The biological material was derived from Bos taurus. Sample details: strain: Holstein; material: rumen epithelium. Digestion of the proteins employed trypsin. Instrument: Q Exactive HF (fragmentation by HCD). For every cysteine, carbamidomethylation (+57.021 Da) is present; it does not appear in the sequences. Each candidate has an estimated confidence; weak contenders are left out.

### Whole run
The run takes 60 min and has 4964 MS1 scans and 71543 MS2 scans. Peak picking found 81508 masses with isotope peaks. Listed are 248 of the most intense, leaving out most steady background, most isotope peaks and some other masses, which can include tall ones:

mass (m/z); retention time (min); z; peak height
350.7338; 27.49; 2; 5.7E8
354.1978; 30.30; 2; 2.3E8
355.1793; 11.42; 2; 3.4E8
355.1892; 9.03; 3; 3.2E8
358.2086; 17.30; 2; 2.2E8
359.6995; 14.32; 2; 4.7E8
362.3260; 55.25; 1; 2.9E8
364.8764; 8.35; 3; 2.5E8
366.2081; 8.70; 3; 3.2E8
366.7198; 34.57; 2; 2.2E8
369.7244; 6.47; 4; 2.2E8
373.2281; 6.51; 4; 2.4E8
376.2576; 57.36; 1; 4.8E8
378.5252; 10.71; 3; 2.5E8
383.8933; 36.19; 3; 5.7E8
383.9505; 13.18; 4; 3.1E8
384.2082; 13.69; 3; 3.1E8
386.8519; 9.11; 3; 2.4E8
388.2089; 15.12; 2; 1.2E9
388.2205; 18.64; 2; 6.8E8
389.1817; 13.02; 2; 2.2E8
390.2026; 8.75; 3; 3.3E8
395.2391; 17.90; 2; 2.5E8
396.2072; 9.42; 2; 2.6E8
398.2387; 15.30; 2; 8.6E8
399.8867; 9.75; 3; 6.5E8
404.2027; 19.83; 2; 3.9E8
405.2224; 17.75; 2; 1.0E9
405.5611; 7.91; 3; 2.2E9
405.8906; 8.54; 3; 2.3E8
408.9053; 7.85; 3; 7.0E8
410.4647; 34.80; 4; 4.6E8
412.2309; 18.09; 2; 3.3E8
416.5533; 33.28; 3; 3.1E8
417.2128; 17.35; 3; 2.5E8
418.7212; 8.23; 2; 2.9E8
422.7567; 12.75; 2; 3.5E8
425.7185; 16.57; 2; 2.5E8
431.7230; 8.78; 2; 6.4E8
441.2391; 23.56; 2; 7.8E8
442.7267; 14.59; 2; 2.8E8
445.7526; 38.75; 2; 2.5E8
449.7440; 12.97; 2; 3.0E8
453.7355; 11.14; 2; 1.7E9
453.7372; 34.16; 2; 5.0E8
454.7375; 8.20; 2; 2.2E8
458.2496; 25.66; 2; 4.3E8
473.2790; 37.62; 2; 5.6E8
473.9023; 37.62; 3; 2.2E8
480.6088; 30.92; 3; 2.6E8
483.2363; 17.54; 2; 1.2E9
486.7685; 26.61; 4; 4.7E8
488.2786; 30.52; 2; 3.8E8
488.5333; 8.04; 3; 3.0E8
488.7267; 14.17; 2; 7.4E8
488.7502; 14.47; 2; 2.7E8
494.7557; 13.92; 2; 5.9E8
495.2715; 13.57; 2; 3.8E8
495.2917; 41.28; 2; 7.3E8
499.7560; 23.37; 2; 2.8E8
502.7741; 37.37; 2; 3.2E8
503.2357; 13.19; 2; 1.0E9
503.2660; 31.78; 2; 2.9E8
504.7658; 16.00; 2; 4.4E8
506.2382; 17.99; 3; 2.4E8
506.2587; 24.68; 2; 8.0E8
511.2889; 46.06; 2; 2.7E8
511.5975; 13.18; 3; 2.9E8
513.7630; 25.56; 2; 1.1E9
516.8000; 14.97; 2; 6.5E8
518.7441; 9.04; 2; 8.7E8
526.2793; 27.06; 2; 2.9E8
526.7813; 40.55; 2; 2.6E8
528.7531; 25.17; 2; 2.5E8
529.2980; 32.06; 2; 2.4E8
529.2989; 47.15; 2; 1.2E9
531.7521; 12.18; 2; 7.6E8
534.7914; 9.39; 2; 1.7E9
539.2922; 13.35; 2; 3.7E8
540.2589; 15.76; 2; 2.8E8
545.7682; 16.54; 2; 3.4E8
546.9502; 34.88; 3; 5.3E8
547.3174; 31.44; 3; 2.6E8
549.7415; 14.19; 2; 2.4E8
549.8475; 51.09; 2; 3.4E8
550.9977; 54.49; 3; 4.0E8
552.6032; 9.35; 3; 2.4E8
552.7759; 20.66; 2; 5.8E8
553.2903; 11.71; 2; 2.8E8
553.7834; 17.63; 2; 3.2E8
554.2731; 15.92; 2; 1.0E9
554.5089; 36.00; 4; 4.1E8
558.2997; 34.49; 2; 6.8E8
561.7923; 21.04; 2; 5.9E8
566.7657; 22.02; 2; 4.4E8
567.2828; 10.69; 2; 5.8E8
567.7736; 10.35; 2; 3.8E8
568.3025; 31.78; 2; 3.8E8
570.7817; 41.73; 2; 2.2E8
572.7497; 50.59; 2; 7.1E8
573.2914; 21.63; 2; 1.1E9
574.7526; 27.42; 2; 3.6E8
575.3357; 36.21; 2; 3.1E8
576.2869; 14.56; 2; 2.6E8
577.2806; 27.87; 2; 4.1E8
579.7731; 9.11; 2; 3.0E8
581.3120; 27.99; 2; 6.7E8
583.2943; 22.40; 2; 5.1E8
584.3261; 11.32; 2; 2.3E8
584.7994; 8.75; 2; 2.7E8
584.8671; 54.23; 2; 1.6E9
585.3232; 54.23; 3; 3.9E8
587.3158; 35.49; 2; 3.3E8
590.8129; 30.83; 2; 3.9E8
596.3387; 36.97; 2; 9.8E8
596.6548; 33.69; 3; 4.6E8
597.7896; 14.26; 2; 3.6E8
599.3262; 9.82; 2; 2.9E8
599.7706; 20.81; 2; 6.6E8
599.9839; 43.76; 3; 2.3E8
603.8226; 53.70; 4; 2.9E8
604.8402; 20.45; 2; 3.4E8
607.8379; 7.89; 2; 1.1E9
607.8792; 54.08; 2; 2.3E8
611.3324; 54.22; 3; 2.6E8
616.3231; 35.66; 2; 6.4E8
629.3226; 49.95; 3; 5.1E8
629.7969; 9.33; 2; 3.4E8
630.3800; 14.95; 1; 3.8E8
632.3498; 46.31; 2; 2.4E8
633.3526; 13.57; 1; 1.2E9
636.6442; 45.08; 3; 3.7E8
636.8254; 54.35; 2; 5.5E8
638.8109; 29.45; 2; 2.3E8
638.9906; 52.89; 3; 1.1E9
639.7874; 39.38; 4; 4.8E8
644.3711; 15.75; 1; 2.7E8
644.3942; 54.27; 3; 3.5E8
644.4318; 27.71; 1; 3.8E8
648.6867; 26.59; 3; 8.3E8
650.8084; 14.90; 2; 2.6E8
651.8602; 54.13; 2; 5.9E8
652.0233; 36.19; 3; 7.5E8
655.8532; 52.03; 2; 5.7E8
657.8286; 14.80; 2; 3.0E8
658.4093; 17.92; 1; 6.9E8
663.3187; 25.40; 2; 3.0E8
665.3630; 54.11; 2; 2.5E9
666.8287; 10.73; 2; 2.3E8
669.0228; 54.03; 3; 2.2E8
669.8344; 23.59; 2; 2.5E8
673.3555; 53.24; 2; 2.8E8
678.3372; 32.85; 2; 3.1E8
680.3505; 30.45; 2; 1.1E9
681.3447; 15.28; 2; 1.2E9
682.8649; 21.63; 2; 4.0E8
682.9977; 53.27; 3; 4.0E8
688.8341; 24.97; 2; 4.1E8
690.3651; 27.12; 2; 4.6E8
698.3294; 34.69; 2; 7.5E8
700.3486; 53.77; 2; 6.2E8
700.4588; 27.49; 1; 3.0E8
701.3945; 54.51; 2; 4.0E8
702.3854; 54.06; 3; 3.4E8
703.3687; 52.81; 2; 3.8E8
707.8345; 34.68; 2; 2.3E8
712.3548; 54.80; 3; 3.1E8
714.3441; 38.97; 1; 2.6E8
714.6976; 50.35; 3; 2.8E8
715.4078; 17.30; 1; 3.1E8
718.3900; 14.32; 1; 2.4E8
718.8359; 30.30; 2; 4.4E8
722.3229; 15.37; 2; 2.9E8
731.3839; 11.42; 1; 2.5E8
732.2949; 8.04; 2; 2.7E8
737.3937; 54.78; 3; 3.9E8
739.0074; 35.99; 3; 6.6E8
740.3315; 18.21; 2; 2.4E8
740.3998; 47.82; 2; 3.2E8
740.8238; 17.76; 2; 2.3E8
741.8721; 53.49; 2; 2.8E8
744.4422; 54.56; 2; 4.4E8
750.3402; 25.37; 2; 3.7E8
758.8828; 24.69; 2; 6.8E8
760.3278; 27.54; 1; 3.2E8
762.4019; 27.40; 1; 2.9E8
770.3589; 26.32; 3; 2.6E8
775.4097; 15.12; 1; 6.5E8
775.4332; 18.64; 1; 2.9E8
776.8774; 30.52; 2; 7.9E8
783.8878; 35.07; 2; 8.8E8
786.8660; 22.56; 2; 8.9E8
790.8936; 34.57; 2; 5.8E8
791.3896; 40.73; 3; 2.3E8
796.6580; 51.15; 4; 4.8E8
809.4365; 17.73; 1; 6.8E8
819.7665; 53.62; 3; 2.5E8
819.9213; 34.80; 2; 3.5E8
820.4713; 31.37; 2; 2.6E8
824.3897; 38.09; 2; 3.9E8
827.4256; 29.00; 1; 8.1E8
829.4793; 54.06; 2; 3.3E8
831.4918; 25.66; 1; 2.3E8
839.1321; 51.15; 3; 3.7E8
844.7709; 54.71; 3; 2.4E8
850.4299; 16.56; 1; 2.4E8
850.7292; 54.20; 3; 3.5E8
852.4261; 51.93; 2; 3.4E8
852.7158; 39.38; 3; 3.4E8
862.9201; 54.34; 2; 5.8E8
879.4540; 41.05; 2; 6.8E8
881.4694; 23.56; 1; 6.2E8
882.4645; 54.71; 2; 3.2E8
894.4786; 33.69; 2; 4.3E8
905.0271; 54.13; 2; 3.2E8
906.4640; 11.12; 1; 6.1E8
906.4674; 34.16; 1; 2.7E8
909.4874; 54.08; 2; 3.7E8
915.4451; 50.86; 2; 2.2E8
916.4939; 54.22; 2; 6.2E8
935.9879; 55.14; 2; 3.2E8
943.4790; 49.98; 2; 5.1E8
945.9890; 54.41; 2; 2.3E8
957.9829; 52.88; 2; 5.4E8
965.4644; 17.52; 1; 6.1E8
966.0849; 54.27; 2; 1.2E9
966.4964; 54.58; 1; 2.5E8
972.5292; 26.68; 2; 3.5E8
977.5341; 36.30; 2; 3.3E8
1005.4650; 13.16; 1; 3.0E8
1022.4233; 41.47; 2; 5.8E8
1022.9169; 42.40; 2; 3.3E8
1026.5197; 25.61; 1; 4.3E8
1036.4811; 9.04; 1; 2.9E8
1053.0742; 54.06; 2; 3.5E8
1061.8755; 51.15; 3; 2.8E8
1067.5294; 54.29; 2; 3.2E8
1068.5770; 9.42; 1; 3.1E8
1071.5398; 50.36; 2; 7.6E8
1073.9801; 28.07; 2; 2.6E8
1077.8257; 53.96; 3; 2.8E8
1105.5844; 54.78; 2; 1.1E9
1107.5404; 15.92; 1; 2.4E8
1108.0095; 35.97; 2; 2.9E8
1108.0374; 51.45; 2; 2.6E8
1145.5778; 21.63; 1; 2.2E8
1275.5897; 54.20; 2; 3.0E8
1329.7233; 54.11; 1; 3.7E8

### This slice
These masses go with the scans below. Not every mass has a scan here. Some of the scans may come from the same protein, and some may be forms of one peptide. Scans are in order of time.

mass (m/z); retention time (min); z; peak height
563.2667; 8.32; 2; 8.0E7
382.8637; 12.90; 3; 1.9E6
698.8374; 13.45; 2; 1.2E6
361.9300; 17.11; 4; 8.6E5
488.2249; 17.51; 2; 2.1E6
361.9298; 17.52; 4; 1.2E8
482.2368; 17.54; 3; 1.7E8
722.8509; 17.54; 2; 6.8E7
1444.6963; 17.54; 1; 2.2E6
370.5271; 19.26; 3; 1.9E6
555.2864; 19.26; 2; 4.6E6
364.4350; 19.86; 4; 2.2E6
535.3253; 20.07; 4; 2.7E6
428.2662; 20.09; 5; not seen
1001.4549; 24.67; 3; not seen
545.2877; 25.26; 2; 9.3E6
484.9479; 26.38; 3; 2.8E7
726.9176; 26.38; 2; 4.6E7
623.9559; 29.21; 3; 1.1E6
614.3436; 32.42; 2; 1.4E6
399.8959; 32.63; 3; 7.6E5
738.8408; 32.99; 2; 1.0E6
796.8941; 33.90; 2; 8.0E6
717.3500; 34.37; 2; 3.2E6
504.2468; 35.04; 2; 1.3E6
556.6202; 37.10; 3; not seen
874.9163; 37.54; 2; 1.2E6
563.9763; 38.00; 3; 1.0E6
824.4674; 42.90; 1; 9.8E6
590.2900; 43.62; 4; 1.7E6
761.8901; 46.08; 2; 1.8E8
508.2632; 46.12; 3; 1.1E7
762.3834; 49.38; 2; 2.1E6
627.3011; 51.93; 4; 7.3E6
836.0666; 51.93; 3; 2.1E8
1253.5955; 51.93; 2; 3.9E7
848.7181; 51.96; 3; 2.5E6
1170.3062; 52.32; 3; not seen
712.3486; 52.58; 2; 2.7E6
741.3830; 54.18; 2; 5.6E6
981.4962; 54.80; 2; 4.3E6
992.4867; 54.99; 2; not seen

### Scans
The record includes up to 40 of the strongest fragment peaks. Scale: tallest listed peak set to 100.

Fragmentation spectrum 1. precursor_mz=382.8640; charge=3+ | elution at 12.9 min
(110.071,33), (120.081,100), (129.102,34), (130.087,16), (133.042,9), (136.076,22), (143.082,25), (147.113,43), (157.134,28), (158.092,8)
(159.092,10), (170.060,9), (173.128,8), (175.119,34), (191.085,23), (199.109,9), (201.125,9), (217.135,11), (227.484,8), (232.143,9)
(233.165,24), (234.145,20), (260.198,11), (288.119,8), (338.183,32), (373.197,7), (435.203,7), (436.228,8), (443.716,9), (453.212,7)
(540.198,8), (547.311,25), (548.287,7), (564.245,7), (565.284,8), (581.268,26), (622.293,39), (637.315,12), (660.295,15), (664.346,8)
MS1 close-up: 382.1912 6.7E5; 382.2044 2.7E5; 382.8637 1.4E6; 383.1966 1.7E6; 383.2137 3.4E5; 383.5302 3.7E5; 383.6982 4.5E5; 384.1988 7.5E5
First choice: FLCQNHISK (90%)
Peak labels: [(110.071, "imm. H"), (120.081, "imm. F"), (129.102, "y(1)-H2O"), (130.087, "y(1)-NH3"), (133.042, "imm. C(cam)"), (147.113, "y(1)"), (233.165, "a(2)"), (234.145, "y(2)"), (338.183, "HIS internal"), (435.203, "y(7)-NH3^2"), (443.716, "y(7)^2"), (540.198, "CQNH internal")]

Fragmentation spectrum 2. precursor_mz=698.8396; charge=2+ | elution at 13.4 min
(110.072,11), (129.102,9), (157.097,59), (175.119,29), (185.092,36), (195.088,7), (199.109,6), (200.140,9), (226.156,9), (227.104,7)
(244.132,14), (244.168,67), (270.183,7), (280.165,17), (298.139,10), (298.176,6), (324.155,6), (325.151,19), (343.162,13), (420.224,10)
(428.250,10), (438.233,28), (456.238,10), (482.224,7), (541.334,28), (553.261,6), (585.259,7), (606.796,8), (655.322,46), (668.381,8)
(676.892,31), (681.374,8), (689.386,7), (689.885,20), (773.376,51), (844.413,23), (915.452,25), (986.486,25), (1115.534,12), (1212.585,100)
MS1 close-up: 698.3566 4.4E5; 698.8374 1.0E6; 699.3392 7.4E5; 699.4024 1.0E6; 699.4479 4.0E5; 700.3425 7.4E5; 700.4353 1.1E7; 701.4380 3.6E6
First choice: SPPEAAAPAEETAR (99%)
Peak labels: [(157.097, "a(2)"), (175.119, "y(1)"), (185.092, "b(2)"), (199.109, "PE-CO internal"), (227.104, "PE internal"), (298.139, "PEA internal"), (324.155, "PPE internal"), (343.162, "EAAA internal"), (482.224, "b(5)"), (553.261, "b(6)"), (606.796, "y(12)^2"), (655.322, "y(13)^2"), (773.376, "y(7)"), (844.413, "y(8)"), (915.452, "y(9)"), (986.486, "y(10)"), (1115.534, "y(11)"), (1212.585, "y(12)")]

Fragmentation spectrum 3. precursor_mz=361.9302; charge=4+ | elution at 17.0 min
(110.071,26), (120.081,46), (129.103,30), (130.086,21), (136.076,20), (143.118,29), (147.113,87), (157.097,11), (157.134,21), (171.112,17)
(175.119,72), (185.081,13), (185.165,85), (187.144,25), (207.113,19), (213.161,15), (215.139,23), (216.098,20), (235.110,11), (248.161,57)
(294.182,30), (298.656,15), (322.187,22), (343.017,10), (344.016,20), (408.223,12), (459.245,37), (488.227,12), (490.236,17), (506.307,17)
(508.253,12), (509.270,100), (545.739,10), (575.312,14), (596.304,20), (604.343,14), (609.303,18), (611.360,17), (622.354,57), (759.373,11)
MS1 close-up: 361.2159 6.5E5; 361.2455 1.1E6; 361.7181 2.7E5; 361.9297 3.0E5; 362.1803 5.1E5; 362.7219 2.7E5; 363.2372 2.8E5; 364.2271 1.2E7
First choice: AVIADSEYHHFR (99%)
Peak labels: [(110.071, "imm. H"), (120.081, "imm. F"), (136.076, "imm. Y"), (143.118, "a(2)"), (171.112, "b(2)"), (175.119, "y(1)"), (298.656, "y(4)^2"), (322.187, "y(2)"), (459.245, "y(3)"), (488.227, "y(7)^2"), (545.739, "y(8)^2"), (596.304, "y(4)"), (759.373, "y(5)")]

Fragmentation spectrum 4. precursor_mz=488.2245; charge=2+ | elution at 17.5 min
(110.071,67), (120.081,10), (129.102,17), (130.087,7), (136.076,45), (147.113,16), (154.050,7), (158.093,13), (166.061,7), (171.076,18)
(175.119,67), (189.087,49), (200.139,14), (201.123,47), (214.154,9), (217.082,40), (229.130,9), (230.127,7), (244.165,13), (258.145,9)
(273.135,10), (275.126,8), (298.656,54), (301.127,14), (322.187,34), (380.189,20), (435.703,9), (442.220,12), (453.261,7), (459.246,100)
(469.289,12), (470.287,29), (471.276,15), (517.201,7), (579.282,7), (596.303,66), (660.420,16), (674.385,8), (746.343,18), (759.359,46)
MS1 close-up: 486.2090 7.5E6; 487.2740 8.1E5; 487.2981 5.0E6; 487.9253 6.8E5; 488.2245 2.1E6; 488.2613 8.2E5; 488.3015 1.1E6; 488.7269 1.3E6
Relative to scan 3, the neutral mass is about 469.26 Da lighter. The peaks in common include that scan's y(1), y(2), y(3), y(4) and y(4)^2.
First choice: SEYHHFR (99%)
Peak labels: [(110.071, "imm. H"), (120.081, "imm. F"), (136.076, "imm. Y"), (158.093, "y(1)-NH3"), (175.119, "y(1)"), (189.087, "a(2)"), (217.082, "b(2)"), (273.135, "YH-CO internal"), (275.126, "HH internal"), (298.656, "y(4)^2"), (301.127, "YH internal"), (322.187, "y(2)"), (380.189, "y(5)^2"), (435.703, "y(6)-H2O^2"), (442.220, "y(3)-NH3"), (459.246, "y(3)"), (517.201, "b(4)"), (579.282, "y(4)-NH3"), (596.303, "y(4)")]

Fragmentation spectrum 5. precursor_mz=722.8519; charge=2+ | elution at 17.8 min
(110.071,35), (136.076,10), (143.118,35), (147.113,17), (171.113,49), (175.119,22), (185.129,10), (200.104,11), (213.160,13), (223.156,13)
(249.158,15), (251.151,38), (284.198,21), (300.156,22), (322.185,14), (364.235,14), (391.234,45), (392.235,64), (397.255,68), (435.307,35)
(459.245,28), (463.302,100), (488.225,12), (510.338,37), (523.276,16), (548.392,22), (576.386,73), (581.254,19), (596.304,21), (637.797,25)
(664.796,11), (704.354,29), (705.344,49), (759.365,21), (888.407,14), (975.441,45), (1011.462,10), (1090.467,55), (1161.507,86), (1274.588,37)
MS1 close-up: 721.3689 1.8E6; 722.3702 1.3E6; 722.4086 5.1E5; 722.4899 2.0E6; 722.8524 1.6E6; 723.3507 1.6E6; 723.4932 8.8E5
Same neutral mass as scan 3, in a different charge state. Recurring here: scan 3's b(2), y(1), y(2), y(3), y(4), y(5) and y(7)^2.
First choice: AVIADSEYHHFR (99%)
Peak labels: [(110.071, "imm. H"), (136.076, "imm. Y"), (143.118, "a(2)"), (171.113, "b(2)"), (175.119, "y(1)"), (185.129, "IA internal"), (213.160, "VI internal"), (284.198, "b(3)"), (300.156, "IAD internal"), (322.185, "y(2)"), (459.245, "y(3)"), (488.225, "y(7)^2"), (581.254, "y(9)^2"), (596.304, "y(4)"), (637.797, "y(10)^2"), (759.365, "y(5)"), (888.407, "y(6)"), (975.441, "y(7)"), (1090.467, "y(8)"), (1161.507, "y(9)"), (1274.588, "y(10)")]

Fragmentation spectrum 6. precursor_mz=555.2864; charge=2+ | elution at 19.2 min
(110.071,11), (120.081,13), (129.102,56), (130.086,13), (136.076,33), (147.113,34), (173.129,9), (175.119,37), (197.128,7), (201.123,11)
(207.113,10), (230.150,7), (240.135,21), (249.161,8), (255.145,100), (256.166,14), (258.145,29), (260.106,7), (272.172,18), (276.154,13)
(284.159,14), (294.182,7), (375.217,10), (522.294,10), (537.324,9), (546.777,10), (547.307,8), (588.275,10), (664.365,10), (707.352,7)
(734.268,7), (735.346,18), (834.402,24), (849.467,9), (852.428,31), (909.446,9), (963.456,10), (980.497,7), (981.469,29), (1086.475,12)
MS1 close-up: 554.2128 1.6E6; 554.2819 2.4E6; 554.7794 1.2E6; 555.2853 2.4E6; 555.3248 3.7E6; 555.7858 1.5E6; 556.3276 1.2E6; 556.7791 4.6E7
First choice: KEGMAAFVEK (99%)
Peak labels: [(120.081, "imm. F"), (129.102, "y(1)-H2O"), (130.086, "y(1)-NH3"), (147.113, "y(1)"), (230.150, "a(2)"), (240.135, "b(2)-H2O"), (258.145, "b(2)"), (260.106, "GMA internal"), (276.154, "y(2)"), (375.217, "y(3)"), (522.294, "y(4)"), (546.777, "precursor-NH3^2"), (588.275, "b(6)"), (664.365, "y(6)"), (707.352, "a(7)"), (735.346, "b(7)"), (852.428, "y(8)"), (963.456, "b(9)"), (981.469, "y(9)")]

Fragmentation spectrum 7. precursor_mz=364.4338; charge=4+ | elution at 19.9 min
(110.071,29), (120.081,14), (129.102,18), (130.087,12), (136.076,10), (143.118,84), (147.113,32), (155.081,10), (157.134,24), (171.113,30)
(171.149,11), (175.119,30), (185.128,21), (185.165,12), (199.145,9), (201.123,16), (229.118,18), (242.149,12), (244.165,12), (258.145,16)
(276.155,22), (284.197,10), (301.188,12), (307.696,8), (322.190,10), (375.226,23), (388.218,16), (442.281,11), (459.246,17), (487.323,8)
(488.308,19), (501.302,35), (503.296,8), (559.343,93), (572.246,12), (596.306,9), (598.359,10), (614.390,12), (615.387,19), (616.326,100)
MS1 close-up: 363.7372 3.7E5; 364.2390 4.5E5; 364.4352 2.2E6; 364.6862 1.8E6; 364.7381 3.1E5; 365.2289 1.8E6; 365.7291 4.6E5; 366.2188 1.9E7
First choice: VVIAD[Dehydrated]SEYHHFR (35%); alternatively VVIADS[Dehydrated]EYHHFR (25%); alternatively VVIADSE[Dehydrated]YHHFR (15%)
Same sequence; the site is what is uncertain.
Peak labels (first sequence): [(110.071, "imm. H"), (120.081, "imm. F"), (136.076, "imm. Y"), (171.149, "a(2)"), (175.119, "y(1)"), (199.145, "b(2)"), (322.190, "y(2)"), (459.246, "y(3)"), (572.246, "y(9)^2"), (596.306, "y(4)")]

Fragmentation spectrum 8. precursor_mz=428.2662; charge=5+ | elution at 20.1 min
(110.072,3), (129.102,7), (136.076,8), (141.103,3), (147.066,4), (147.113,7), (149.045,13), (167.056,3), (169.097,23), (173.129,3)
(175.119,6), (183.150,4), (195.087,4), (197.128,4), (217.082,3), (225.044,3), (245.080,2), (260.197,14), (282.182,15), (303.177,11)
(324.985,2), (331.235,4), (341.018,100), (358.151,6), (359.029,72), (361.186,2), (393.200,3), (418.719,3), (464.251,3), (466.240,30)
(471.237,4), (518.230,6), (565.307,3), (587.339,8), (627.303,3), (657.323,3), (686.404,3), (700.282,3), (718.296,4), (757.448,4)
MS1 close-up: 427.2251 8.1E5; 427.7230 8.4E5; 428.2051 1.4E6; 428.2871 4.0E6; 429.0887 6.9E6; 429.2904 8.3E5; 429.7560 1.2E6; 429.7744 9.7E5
First choice: KPILKPNKPLILANHVGER (60%)
Peak labels: [(110.072, "imm. H"), (175.119, "y(1)"), (361.186, "y(3)")]

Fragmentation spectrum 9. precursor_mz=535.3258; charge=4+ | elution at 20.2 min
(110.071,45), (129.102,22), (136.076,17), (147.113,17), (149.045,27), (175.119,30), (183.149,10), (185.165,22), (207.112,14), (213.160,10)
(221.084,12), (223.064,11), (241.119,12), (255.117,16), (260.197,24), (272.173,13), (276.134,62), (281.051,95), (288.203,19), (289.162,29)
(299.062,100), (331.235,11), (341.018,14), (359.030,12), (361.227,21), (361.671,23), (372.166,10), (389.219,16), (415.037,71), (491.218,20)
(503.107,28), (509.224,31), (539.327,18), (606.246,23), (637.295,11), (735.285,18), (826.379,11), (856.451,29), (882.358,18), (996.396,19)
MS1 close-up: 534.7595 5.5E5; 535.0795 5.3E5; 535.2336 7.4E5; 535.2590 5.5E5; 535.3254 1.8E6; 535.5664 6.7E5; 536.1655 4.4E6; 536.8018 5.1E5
First choice: not identified

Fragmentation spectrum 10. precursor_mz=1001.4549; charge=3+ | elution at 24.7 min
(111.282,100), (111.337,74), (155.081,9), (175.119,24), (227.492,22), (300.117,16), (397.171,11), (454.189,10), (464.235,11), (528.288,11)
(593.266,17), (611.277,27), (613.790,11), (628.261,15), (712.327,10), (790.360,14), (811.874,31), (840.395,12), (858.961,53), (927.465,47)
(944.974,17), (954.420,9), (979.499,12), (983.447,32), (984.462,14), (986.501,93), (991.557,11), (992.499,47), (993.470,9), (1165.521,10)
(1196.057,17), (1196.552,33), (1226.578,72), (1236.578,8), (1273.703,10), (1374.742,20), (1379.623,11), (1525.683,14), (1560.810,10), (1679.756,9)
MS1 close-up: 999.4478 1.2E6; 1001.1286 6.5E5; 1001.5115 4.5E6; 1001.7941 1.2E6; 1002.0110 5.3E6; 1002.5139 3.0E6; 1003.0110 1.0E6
First choice: unidentified

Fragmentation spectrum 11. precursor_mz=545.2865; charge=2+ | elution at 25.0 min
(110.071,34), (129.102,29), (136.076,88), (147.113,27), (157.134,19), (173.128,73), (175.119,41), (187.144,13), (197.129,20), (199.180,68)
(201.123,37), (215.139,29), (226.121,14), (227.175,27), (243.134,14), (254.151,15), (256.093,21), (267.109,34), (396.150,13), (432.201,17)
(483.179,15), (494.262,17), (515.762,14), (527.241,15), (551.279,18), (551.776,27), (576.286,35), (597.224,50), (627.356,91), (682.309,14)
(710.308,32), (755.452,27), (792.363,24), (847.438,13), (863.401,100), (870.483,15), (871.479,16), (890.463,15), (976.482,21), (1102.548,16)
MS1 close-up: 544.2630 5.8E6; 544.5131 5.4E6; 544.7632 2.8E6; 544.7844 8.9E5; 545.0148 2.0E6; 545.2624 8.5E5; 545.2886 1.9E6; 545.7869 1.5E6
First choice: EIETLVEEK (50%)
Peak labels: [(129.102, "y(1)-H2O"), (147.113, "y(1)"), (215.139, "a(2)"), (243.134, "b(2)"), (847.438, "y(7)")]

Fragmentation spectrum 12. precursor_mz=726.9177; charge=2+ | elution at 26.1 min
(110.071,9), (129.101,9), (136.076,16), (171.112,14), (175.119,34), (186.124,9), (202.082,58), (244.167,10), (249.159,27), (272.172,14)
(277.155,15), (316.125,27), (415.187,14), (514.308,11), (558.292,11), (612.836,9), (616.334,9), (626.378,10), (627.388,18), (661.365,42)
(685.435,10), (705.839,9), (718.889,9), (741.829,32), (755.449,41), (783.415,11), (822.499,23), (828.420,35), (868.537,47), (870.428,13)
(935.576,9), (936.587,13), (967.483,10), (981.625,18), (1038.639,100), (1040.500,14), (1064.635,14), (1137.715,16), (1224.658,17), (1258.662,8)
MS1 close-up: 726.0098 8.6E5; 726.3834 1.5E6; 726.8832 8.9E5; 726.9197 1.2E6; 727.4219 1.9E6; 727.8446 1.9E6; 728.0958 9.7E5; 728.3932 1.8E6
First choice: NSNVGLIQLNRPK (99%)
Peak labels: [(129.101, "y(1)-H2O"), (171.112, "GL internal"), (202.082, "b(2)"), (244.167, "y(2)"), (316.125, "b(3)"), (415.187, "b(4)"), (514.308, "y(4)"), (626.378, "y(11)^2"), (627.388, "y(5)"), (755.449, "y(6)"), (868.537, "y(7)"), (981.625, "y(8)"), (1038.639, "y(9)"), (1137.715, "y(10)")]

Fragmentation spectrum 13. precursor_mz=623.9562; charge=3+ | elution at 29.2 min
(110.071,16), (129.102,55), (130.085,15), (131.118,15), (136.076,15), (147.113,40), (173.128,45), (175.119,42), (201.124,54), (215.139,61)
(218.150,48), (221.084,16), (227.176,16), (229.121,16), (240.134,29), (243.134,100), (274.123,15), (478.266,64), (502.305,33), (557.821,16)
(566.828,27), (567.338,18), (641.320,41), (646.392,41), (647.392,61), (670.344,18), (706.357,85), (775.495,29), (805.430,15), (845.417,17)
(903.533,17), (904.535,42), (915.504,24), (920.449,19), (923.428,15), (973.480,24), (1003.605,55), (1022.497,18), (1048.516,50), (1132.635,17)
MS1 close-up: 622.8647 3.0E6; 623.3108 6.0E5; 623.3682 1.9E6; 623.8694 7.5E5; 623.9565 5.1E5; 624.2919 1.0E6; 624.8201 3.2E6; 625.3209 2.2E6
First choice: LCGEEPGSDAALHFNPR (70%)
Peak labels: [(110.071, "imm. H"), (175.119, "y(1)"), (274.123, "b(2)"), (641.320, "y(12)^2"), (670.344, "y(5)"), (1022.497, "y(9)-H2O")]

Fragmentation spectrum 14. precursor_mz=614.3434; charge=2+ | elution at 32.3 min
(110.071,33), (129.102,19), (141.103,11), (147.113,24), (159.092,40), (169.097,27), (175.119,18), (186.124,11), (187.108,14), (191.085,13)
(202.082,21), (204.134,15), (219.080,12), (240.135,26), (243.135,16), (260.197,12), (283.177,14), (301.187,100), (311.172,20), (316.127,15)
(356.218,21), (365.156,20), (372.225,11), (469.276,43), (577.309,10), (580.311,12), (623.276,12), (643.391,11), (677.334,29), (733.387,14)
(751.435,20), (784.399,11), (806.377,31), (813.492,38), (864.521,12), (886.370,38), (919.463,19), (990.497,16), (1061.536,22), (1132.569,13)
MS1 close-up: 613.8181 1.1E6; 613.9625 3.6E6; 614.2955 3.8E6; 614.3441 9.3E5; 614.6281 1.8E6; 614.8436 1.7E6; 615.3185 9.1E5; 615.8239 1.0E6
Relative to scan 12, the neutral mass is about 225.15 Da lighter. Shared peaks include that scan's b(2) and b(3). Moved by the same mass: scan 12's y(7) to 643.391 (y(5) here), y(9) to 813.492 (y(7) here).
First choice: NSNVGLIQLNR (75%)
Peak labels: [(175.119, "y(1)"), (202.082, "b(2)"), (316.127, "b(3)"), (643.391, "y(5)"), (813.492, "y(7)")]

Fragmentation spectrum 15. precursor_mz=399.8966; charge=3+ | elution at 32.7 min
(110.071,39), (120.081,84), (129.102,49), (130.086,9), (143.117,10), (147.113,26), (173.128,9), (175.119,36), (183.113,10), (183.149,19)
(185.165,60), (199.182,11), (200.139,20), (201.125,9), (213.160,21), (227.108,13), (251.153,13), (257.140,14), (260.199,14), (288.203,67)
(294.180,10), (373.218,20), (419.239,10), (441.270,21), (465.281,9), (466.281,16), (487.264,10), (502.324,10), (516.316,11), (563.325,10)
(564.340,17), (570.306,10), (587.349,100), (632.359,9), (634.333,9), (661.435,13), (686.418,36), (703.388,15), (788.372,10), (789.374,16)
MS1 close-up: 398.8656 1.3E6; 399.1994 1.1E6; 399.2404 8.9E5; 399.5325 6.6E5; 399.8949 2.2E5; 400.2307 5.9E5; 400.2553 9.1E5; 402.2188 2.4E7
First choice: HITLVFNPTR (99%)
Peak labels: [(110.071, "imm. H"), (120.081, "imm. F"), (175.119, "y(1)"), (251.153, "b(2)"), (373.218, "y(3)"), (465.281, "b(4)"), (487.264, "y(4)"), (564.340, "b(5)"), (634.333, "y(5)")]

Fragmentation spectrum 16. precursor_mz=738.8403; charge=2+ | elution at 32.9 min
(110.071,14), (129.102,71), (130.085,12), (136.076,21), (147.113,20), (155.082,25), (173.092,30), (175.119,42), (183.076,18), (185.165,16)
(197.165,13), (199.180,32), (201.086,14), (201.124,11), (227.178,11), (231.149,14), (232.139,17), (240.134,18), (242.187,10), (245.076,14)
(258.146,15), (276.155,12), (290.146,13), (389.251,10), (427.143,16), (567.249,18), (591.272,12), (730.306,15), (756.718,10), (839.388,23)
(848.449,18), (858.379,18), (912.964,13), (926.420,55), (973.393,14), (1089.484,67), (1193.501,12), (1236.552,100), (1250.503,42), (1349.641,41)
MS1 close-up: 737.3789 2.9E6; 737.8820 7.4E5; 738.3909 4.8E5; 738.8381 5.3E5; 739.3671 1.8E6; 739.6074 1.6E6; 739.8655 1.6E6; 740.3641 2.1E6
First choice: LLGGYDQYGYDGR (99%)
Peak labels: [(136.076, "imm. Y"), (175.119, "y(1)"), (199.180, "a(2)"), (227.178, "b(2)"), (232.139, "y(2)"), (567.249, "y(5)"), (730.306, "y(6)"), (858.379, "y(7)"), (973.393, "y(8)"), (1193.501, "y(10)"), (1250.503, "y(11)")]

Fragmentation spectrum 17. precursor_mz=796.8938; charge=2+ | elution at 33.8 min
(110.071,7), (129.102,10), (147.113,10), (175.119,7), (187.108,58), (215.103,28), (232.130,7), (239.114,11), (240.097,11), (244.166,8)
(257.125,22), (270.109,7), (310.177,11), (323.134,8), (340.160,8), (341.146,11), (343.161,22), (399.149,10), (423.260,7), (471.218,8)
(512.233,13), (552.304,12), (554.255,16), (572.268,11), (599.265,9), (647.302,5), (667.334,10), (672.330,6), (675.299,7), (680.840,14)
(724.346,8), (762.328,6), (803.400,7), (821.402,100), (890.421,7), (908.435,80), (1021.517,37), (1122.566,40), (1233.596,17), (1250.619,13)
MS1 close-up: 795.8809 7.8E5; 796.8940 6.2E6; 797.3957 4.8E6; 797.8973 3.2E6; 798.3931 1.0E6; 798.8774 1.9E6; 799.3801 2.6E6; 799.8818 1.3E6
First choice: DVQQTLSPGDELYK (99%)
Peak labels: [(129.102, "y(1)-H2O"), (147.113, "y(1)"), (187.108, "a(2)"), (215.103, "b(2)"), (257.125, "QQ internal"), (270.109, "PGD internal"), (310.177, "y(2)"), (343.161, "b(3)"), (399.149, "PGDE internal"), (423.260, "y(3)"), (471.218, "b(4)"), (512.233, "PGDEL internal"), (552.304, "y(4)"), (554.255, "b(5)-H2O"), (572.268, "b(5)"), (667.334, "y(5)"), (675.299, "PGDELY internal"), (680.840, "y(12)-H2O^2"), (724.346, "y(6)"), (803.400, "y(7)-H2O"), (821.402, "y(7)"), (890.421, "y(8)-H2O"), (908.435, "y(8)"), (1021.517, "y(9)"), (1122.566, "y(10)"), (1233.596, "y(11)-NH3"), (1250.619, "y(11)")]

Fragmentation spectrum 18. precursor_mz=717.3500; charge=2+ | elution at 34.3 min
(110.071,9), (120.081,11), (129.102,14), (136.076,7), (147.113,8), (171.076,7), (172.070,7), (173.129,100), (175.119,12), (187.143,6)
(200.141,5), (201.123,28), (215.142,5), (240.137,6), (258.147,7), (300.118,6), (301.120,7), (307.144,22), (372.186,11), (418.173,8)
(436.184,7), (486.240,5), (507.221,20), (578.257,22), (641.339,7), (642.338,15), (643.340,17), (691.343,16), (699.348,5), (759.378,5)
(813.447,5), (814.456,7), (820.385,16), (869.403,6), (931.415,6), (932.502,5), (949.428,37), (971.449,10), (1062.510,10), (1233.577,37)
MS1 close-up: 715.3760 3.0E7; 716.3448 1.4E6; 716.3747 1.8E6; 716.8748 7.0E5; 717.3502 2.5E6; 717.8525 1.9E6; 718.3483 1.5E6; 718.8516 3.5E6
First choice: TVGNIEELAAECK (99%)
Peak labels: [(129.102, "y(1)-H2O"), (147.113, "y(1)"), (172.070, "GN internal"), (173.129, "a(2)"), (201.123, "b(2)"), (240.137, "b(3)-H2O"), (258.147, "b(3)"), (307.144, "y(2)"), (372.186, "b(4)"), (418.173, "y(3)-H2O"), (436.184, "y(3)"), (507.221, "y(4)"), (578.257, "y(5)"), (691.343, "y(6)"), (820.385, "y(7)"), (931.415, "y(8)-H2O"), (949.428, "y(8)"), (1062.510, "y(9)"), (1233.577, "y(11)")]

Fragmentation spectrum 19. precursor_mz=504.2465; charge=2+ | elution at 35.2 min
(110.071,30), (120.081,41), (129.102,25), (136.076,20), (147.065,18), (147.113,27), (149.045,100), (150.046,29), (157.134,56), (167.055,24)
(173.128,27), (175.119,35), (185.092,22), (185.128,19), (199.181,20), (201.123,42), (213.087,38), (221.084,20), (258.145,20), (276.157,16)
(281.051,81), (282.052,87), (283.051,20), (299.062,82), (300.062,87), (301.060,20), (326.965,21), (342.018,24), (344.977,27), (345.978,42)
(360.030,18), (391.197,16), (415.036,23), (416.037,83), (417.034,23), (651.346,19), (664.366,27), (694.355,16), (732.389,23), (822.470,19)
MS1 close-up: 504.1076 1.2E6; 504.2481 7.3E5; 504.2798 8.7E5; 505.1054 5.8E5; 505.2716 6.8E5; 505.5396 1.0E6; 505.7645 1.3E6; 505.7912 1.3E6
First choice: [Delta:H(2)C(2)]-EGMAAFVEK (40%)
Peak labels: [(120.081, "imm. F"), (129.102, "y(1)-H2O"), (147.113, "y(1)"), (185.092, "a(2)"), (213.087, "b(2)"), (258.145, "y(2)-H2O"), (276.157, "y(2)"), (664.366, "y(6)")]

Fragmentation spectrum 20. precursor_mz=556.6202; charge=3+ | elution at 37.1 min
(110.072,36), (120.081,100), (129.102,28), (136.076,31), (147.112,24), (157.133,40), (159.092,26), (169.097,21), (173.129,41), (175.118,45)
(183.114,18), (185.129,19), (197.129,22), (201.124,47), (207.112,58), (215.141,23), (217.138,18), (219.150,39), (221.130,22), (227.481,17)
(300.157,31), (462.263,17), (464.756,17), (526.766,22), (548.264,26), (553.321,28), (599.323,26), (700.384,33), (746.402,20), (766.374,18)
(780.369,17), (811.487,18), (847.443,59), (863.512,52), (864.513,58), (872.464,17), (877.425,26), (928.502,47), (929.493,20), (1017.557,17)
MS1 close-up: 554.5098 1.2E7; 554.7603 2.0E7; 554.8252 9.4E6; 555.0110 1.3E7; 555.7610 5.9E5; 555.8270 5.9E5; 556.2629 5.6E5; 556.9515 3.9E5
First choice: VTFSDTGITFHSVTR (99%)
Peak labels: [(110.072, "imm. H"), (120.081, "imm. F"), (173.129, "a(2)"), (175.118, "y(1)"), (183.114, "b(2)-H2O"), (201.124, "b(2)"), (462.263, "y(4)"), (599.323, "y(5)"), (746.402, "y(6)"), (847.443, "y(7)"), (1017.557, "y(9)")]

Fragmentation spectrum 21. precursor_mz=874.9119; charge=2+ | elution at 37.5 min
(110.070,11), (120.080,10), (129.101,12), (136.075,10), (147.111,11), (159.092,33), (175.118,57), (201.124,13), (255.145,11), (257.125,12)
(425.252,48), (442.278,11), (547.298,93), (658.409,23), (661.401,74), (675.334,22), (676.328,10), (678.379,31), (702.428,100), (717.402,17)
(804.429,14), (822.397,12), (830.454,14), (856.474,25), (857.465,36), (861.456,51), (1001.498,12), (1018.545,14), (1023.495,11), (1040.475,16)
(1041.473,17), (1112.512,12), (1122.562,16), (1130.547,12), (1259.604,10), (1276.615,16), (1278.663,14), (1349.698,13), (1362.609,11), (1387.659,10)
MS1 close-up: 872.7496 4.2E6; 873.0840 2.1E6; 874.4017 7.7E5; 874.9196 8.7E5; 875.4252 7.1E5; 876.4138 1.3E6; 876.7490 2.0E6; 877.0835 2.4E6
First choice: GTWGAEER[Deamidated]GSGIPFQR (40%)
Peak labels: [(120.080, "imm. F"), (159.092, "imm. W"), (175.118, "y(1)"), (547.298, "y(4)"), (717.402, "y(6)"), (804.429, "y(7)"), (861.456, "y(8)"), (1018.545, "y(9)"), (1130.547, "y(10)-NH3"), (1259.604, "y(11)-NH3"), (1276.615, "y(11)"), (1387.659, "y(13)-NH3")]

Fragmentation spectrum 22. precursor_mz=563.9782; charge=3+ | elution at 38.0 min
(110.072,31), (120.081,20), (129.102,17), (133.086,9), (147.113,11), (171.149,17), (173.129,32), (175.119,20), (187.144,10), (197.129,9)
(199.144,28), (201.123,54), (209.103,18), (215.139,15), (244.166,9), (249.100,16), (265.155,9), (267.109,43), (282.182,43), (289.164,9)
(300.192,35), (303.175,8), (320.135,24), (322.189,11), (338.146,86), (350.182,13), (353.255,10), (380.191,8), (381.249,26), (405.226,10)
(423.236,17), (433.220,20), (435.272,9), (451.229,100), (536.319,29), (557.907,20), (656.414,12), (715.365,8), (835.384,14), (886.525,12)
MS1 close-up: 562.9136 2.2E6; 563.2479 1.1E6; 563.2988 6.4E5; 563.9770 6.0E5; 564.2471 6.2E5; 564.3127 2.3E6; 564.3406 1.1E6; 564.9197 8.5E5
First choice: LPSLGLHSVAPNIDEK (60%)
Peak labels: [(110.072, "imm. H"), (129.102, "y(1)-H2O"), (147.113, "y(1)"), (715.365, "y(6)"), (886.525, "b(9)-H2O")]

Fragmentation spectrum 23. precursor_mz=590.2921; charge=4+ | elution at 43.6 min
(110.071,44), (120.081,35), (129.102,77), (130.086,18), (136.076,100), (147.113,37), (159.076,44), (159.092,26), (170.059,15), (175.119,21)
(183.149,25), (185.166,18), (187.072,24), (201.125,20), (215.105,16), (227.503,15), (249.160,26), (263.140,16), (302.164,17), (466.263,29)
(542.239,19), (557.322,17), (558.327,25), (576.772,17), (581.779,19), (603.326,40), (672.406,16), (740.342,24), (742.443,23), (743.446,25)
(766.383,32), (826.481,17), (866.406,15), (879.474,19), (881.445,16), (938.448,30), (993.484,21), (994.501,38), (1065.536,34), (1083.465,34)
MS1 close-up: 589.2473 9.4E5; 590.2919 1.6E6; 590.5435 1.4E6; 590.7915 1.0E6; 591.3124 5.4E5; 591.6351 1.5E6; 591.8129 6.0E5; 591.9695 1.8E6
First choice: KVEQCKDEYLADLYHFATK (90%)
Peak labels: [(110.071, "imm. H"), (120.081, "imm. F"), (129.102, "y(1)-H2O"), (130.086, "y(1)-NH3"), (136.076, "imm. Y"), (147.113, "y(1)"), (159.076, "AD-CO internal"), (187.072, "AD internal"), (302.164, "y(5)^2"), (466.263, "y(4)"), (603.326, "y(5)"), (740.342, "b(12)^2"), (766.383, "y(6)"), (879.474, "y(7)"), (994.501, "y(8)"), (1065.536, "y(9)")]

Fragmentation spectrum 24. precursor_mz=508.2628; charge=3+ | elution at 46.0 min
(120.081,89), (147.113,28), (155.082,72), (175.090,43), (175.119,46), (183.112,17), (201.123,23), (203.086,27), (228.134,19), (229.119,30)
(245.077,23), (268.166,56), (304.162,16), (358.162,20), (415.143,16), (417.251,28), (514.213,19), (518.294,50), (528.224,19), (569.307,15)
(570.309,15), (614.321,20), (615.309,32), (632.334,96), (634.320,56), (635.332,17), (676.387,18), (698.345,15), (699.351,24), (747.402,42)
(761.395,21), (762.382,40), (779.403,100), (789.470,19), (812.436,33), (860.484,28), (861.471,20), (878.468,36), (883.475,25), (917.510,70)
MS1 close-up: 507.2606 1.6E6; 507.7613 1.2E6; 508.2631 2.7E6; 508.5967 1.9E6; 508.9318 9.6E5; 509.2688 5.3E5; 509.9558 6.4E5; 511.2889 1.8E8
First choice: LDESTVVFNTLER (99%)
Peak labels: [(120.081, "imm. F"), (175.119, "y(1)"), (201.123, "a(2)"), (229.119, "b(2)"), (245.077, "DE internal"), (304.162, "y(2)"), (358.162, "b(3)"), (417.251, "y(3)"), (518.294, "y(4)"), (528.224, "b(5)-H2O"), (614.321, "y(5)-H2O"), (615.309, "y(5)-NH3"), (632.334, "y(5)"), (761.395, "y(6)-H2O"), (762.382, "y(6)-NH3"), (779.403, "y(6)"), (878.468, "y(7)")]

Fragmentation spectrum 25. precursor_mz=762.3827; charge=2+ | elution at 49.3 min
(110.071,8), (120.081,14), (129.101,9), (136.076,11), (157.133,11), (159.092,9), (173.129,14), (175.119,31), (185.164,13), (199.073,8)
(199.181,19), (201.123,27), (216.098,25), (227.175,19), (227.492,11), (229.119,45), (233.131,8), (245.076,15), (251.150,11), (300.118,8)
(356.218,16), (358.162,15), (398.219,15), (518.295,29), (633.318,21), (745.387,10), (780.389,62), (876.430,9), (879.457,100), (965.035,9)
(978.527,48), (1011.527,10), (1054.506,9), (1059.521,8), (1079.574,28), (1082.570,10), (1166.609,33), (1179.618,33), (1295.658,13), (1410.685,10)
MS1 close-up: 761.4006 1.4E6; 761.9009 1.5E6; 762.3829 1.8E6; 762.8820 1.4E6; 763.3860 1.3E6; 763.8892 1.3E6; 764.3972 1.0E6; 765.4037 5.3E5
Against scan 24, the neutral mass is about 0.98 Da heavier. Recurring here: that scan's b(2), b(3), y(1) and y(4). Moved by the same mass: that scan's y(5) to 633.318, y(6) to 780.389, y(7) to 879.457.
First choice: LDESTVVFN[Deamidated]TLER (99%)
Peak labels: [(120.081, "imm. F"), (175.119, "y(1)"), (201.123, "a(2)"), (229.119, "b(2)"), (245.076, "DE internal"), (358.162, "b(3)"), (518.295, "y(4)"), (633.318, "y(5)"), (780.389, "y(6)"), (879.457, "y(7)"), (978.527, "y(8)"), (1079.574, "y(9)"), (1166.609, "y(10)"), (1295.658, "y(11)"), (1410.685, "y(12)")]

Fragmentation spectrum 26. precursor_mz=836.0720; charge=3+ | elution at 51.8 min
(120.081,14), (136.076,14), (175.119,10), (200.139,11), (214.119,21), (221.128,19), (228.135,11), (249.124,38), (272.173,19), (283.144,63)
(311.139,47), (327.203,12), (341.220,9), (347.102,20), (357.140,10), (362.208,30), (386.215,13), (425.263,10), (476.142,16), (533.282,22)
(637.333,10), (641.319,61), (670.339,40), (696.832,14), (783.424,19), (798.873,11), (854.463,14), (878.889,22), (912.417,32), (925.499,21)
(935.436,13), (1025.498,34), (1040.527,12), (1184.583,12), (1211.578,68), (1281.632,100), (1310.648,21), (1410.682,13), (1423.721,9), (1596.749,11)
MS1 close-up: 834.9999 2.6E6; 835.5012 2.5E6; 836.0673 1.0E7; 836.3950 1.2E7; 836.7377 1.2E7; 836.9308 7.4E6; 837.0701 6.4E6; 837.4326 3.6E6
First choice: FYVNLLCGEEPGSDAALHFNPR (90%)
Peak labels: [(120.081, "imm. F"), (136.076, "imm. Y"), (175.119, "y(1)"), (200.139, "NL-CO internal"), (214.119, "VN internal"), (228.135, "NL internal"), (272.173, "y(2)"), (283.144, "a(2)"), (311.139, "b(2)"), (327.203, "VNL internal"), (341.220, "NLL internal"), (347.102, "CGE internal"), (357.140, "PGSD internal"), (386.215, "y(3)"), (476.142, "CGEE internal"), (533.282, "y(4)"), (637.333, "b(5)"), (641.319, "y(12)^2"), (670.339, "y(5)"), (696.832, "y(13)-H2O^2"), (783.424, "y(6)"), (798.873, "y(15)^2"), (854.463, "y(7)"), (878.889, "y(16)^2"), (925.499, "y(8)"), (935.436, "y(17)^2"), (1040.527, "y(9)"), (1184.583, "y(11)"), (1281.632, "y(12)"), (1410.682, "y(13)"), (1596.749, "y(15)")]

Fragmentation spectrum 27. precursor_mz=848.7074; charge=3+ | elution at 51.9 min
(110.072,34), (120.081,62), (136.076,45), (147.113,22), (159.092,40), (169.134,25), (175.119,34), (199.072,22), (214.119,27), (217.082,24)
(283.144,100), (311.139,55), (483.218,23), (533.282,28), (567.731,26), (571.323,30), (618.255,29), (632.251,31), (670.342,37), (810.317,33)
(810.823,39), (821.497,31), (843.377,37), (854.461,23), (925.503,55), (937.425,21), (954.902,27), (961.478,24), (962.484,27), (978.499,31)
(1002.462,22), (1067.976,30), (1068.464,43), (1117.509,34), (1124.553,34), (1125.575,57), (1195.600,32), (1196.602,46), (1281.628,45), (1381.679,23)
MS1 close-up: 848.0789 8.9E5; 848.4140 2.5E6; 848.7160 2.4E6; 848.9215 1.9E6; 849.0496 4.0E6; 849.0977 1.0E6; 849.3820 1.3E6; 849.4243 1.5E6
First choice: FYVNLLCGEEPGSDAALHFNPR and a calcium ion in place of two protons (+37.947 Da), position not fixed by the fragments (40%)
Peak labels: [(110.072, "imm. H"), (120.081, "imm. F"), (136.076, "imm. Y"), (175.119, "y(1)"), (214.119, "VN internal"), (283.144, "a(2)"), (311.139, "b(2)"), (533.282, "y(4)"), (670.342, "y(5)"), (854.461, "y(7)"), (925.503, "y(8)"), (1067.976, "y(19)^2"), (1117.509, "y(20)^2"), (1281.628, "y(12)")]

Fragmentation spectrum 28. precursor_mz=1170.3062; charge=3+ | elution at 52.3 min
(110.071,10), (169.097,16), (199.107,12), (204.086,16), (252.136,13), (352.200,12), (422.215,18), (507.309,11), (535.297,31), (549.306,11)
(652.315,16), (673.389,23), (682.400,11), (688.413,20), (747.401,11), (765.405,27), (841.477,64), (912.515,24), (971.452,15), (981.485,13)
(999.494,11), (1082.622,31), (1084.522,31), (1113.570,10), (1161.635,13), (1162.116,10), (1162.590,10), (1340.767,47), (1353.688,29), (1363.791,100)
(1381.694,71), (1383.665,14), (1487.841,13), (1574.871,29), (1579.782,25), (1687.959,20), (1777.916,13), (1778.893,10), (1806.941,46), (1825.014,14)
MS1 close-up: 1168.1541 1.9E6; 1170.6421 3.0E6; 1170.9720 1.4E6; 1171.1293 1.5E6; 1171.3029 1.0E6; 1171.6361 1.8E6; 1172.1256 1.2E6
First choice: VSDRPASEELPSIPTPTPATVPALGLAPAPASVATK (90%)
Peak labels: [(169.097, "b(2)-H2O"), (199.107, "PT internal"), (673.389, "y(7)"), (682.400, "y(15)^2"), (841.477, "y(9)"), (912.515, "y(10)"), (971.452, "b(9)"), (1082.622, "y(12)"), (1084.522, "b(10)"), (1113.570, "b(22)-NH3^2"), (1363.791, "y(15)"), (1381.694, "b(13)"), (1579.782, "b(15)"), (1777.916, "b(17)")]

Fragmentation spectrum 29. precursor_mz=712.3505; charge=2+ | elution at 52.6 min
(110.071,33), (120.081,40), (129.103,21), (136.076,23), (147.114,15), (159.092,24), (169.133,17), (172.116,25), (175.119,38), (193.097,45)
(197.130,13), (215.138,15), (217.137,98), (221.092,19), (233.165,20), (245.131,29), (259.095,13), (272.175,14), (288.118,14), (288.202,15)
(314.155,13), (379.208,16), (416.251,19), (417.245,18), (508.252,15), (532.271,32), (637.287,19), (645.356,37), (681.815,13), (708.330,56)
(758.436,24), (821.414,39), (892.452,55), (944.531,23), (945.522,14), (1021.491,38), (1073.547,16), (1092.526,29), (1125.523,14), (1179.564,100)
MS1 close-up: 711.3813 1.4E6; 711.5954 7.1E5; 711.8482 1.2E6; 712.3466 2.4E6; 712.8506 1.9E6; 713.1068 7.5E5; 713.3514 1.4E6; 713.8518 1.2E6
First choice: MLSAEALAEEFGR (99%)
Peak labels: [(120.081, "imm. F"), (175.119, "y(1)"), (217.137, "a(2)"), (245.131, "b(2)"), (288.118, "SAE internal"), (314.155, "b(3)-H2O"), (379.208, "y(3)"), (508.252, "y(4)"), (637.287, "y(5)"), (708.330, "y(6)"), (821.414, "y(7)"), (892.452, "y(8)"), (1021.491, "y(9)"), (1092.526, "y(10)"), (1179.564, "y(11)")]

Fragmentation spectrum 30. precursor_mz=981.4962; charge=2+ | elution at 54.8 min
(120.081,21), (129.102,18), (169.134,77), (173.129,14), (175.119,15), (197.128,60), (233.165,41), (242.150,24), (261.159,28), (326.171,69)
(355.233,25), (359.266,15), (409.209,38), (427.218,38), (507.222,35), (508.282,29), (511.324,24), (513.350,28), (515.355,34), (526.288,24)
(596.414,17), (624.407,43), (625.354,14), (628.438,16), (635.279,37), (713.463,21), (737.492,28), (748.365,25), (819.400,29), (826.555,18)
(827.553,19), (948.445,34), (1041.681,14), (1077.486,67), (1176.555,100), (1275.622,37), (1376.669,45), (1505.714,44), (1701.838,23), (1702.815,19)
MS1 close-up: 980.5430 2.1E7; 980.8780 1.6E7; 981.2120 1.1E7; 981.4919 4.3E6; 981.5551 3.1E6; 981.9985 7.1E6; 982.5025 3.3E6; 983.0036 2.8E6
First choice: IFPVETVVEEAIQCAEK (99%)
Peak labels: [(120.081, "imm. F"), (129.102, "y(1)-H2O"), (169.134, "PV-CO internal"), (197.128, "PV internal"), (233.165, "a(2)"), (242.150, "IQ internal"), (261.159, "b(2)"), (326.171, "PVE internal"), (427.218, "PVET internal"), (507.222, "y(4)"), (526.288, "PVETV internal"), (625.354, "PVETVV internal"), (635.279, "y(5)"), (748.365, "y(6)"), (819.400, "y(7)"), (948.445, "y(8)"), (1077.486, "y(9)"), (1176.555, "y(10)"), (1275.622, "y(11)"), (1376.669, "y(12)"), (1505.714, "y(13)"), (1701.838, "y(15)")]

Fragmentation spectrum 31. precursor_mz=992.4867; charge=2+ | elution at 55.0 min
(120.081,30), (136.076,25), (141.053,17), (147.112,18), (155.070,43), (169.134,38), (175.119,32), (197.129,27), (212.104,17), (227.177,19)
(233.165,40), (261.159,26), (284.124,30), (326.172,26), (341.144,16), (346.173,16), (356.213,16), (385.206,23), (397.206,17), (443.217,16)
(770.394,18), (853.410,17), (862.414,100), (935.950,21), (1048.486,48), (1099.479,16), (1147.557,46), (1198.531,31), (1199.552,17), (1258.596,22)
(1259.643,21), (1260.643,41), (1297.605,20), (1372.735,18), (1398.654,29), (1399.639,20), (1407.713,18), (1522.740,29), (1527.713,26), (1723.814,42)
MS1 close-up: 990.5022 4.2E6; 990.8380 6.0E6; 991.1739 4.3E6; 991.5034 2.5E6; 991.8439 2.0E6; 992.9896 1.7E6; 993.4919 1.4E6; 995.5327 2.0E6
Compared with scan 30, this peptide measures about 21.98 Da heavier. Recurring here: scan 30's b(2). Shifted by that mass: that scan's y(9) to 1099.479, y(10) to 1198.531, y(11) to 1297.605, y(12) to 1398.654, y(13) to 1527.713.
First choice: IFPVETVVEEAIQCAEK plus a sodium ion in place of a proton (+21.982 Da), site not determined (90%)
Peak labels: [(120.081, "imm. F"), (147.112, "y(1)"), (169.134, "PV-CO internal"), (197.129, "PV internal"), (233.165, "a(2)"), (261.159, "b(2)"), (326.172, "PVE internal"), (853.410, "y(15)-H2O^2"), (862.414, "y(15)^2"), (935.950, "y(16)^2"), (1099.479, "y(9)"), (1147.557, "b(10)-H2O"), (1198.531, "y(10)"), (1297.605, "y(11)"), (1398.654, "y(12)"), (1527.713, "y(13)"), (1723.814, "y(15)")]

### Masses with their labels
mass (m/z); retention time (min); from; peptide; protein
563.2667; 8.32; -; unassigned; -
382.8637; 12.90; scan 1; FLCQNHISK; FADD
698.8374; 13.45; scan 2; SPPEAAAPAEETAR; SH3BP1
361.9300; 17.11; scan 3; AVIADSEYHHFR; LGALS7
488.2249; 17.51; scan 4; SEYHHFR; LGALS7
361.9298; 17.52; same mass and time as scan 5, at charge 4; AVIADSEYHHFR; LGALS7
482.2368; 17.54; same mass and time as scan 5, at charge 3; AVIADSEYHHFR; LGALS7
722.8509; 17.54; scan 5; AVIADSEYHHFR; LGALS7
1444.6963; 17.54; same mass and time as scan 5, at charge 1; AVIADSEYHHFR; LGALS7
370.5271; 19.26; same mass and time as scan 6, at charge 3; KEGMAAFVEK; ECHS1
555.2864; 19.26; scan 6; KEGMAAFVEK; ECHS1
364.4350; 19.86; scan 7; VVIAD[Dehydrated]SEYHHFR (only a guess); a variant or close relative of LGALS7, if the peptide is right
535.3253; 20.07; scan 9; unassigned; -
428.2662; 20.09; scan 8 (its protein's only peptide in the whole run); KPILKPNKPLILANHVGER (uncertain); CHCHD1, if the peptide is right (rests on one peptide)
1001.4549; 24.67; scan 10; unassigned; -
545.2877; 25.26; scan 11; EIETLVEEK (uncertain); P3H1, if the peptide is right
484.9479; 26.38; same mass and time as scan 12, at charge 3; NSNVGLIQLNRPK; ECHS1
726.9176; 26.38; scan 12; NSNVGLIQLNRPK; ECHS1
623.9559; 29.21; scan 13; LCGEEPGSDAALHFNPR (uncertain); LGALS7, if the peptide is right
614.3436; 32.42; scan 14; NSNVGLIQLNR (uncertain); ECHS1, if the peptide is right
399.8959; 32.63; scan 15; HITLVFNPTR; Uncharacterized protein (F1MF76)
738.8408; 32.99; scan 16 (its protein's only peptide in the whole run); LLGGYDQYGYDGR; MHC class I antigen (O77973) (rests on one peptide)
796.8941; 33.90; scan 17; DVQQTLSPGDELYK; PGLYRP1
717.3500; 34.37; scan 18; TVGNIEELAAECK; DHRS11
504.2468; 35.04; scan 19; [Delta:H(2)C(2)]-EGMAAFVEK (only a guess); ECHS1, if the peptide is right
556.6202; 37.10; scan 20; VTFSDTGITFHSVTR; F11R
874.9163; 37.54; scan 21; GTWGAEER[Deamidated]GSGIPFQR (only a guess); LGALS7, if the peptide is right
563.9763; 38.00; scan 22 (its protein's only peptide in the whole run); LPSLGLHSVAPNIDEK (uncertain); UCHL3, if the peptide is right (rests on one peptide)
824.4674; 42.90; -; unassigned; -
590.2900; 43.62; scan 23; KVEQCKDEYLADLYHFATK; SH3BP1
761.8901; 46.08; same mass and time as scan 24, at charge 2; LDESTVVFNTLER; LGALS7
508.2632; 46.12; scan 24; LDESTVVFNTLER; LGALS7
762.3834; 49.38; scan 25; LDESTVVFN[Deamidated]TLER; LGALS7
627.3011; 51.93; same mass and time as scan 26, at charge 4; FYVNLLCGEEPGSDAALHFNPR; LGALS7
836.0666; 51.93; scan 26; FYVNLLCGEEPGSDAALHFNPR; LGALS7
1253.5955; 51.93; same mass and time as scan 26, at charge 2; FYVNLLCGEEPGSDAALHFNPR; LGALS7
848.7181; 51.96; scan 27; FYVNLLCGEEPGSDAALHFNPR with a calcium ion in place of two protons (+37.947 Da); the site is not settled (only a guess); LGALS7, if the peptide is right
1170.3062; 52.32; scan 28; VSDRPASEELPSIPTPTPATVPALGLAPAPASVATK; SH3BP1
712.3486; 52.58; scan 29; MLSAEALAEEFGR; NT5DC1
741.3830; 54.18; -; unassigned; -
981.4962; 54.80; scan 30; IFPVETVVEEAIQCAEK; ECHS1
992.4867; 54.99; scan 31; IFPVETVVEEAIQCAEK and a sodium ion in place of a proton (+21.982 Da), position not fixed by the fragments; ECHS1

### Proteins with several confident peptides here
- Scans 2, 23 and 28: 3 peptides of SH3 domain binding protein 1 (SH3BP1, E1BH11). These scans cover residues 199-217, 488-523 and 542-555 of its 693 residues.
- Scans 3, 4, 5, 24, 25 and 26: 4 peptides of Galectin (LGALS7, A0A3Q1MTP5). These scans cover residues 96-130 and 163-174 of its 199 residues. Scans 7, 13, 21 and 27 may belong here too.
- Scans 6, 12, 30 and 31: 3 peptides of Enoyl-CoA hydratase, mitochondrial (ECHS1, Q58DM8). These scans cover residues 44-56, 212-228 and 273-282 of its 290 residues. Scans 14 and 19 may belong here too.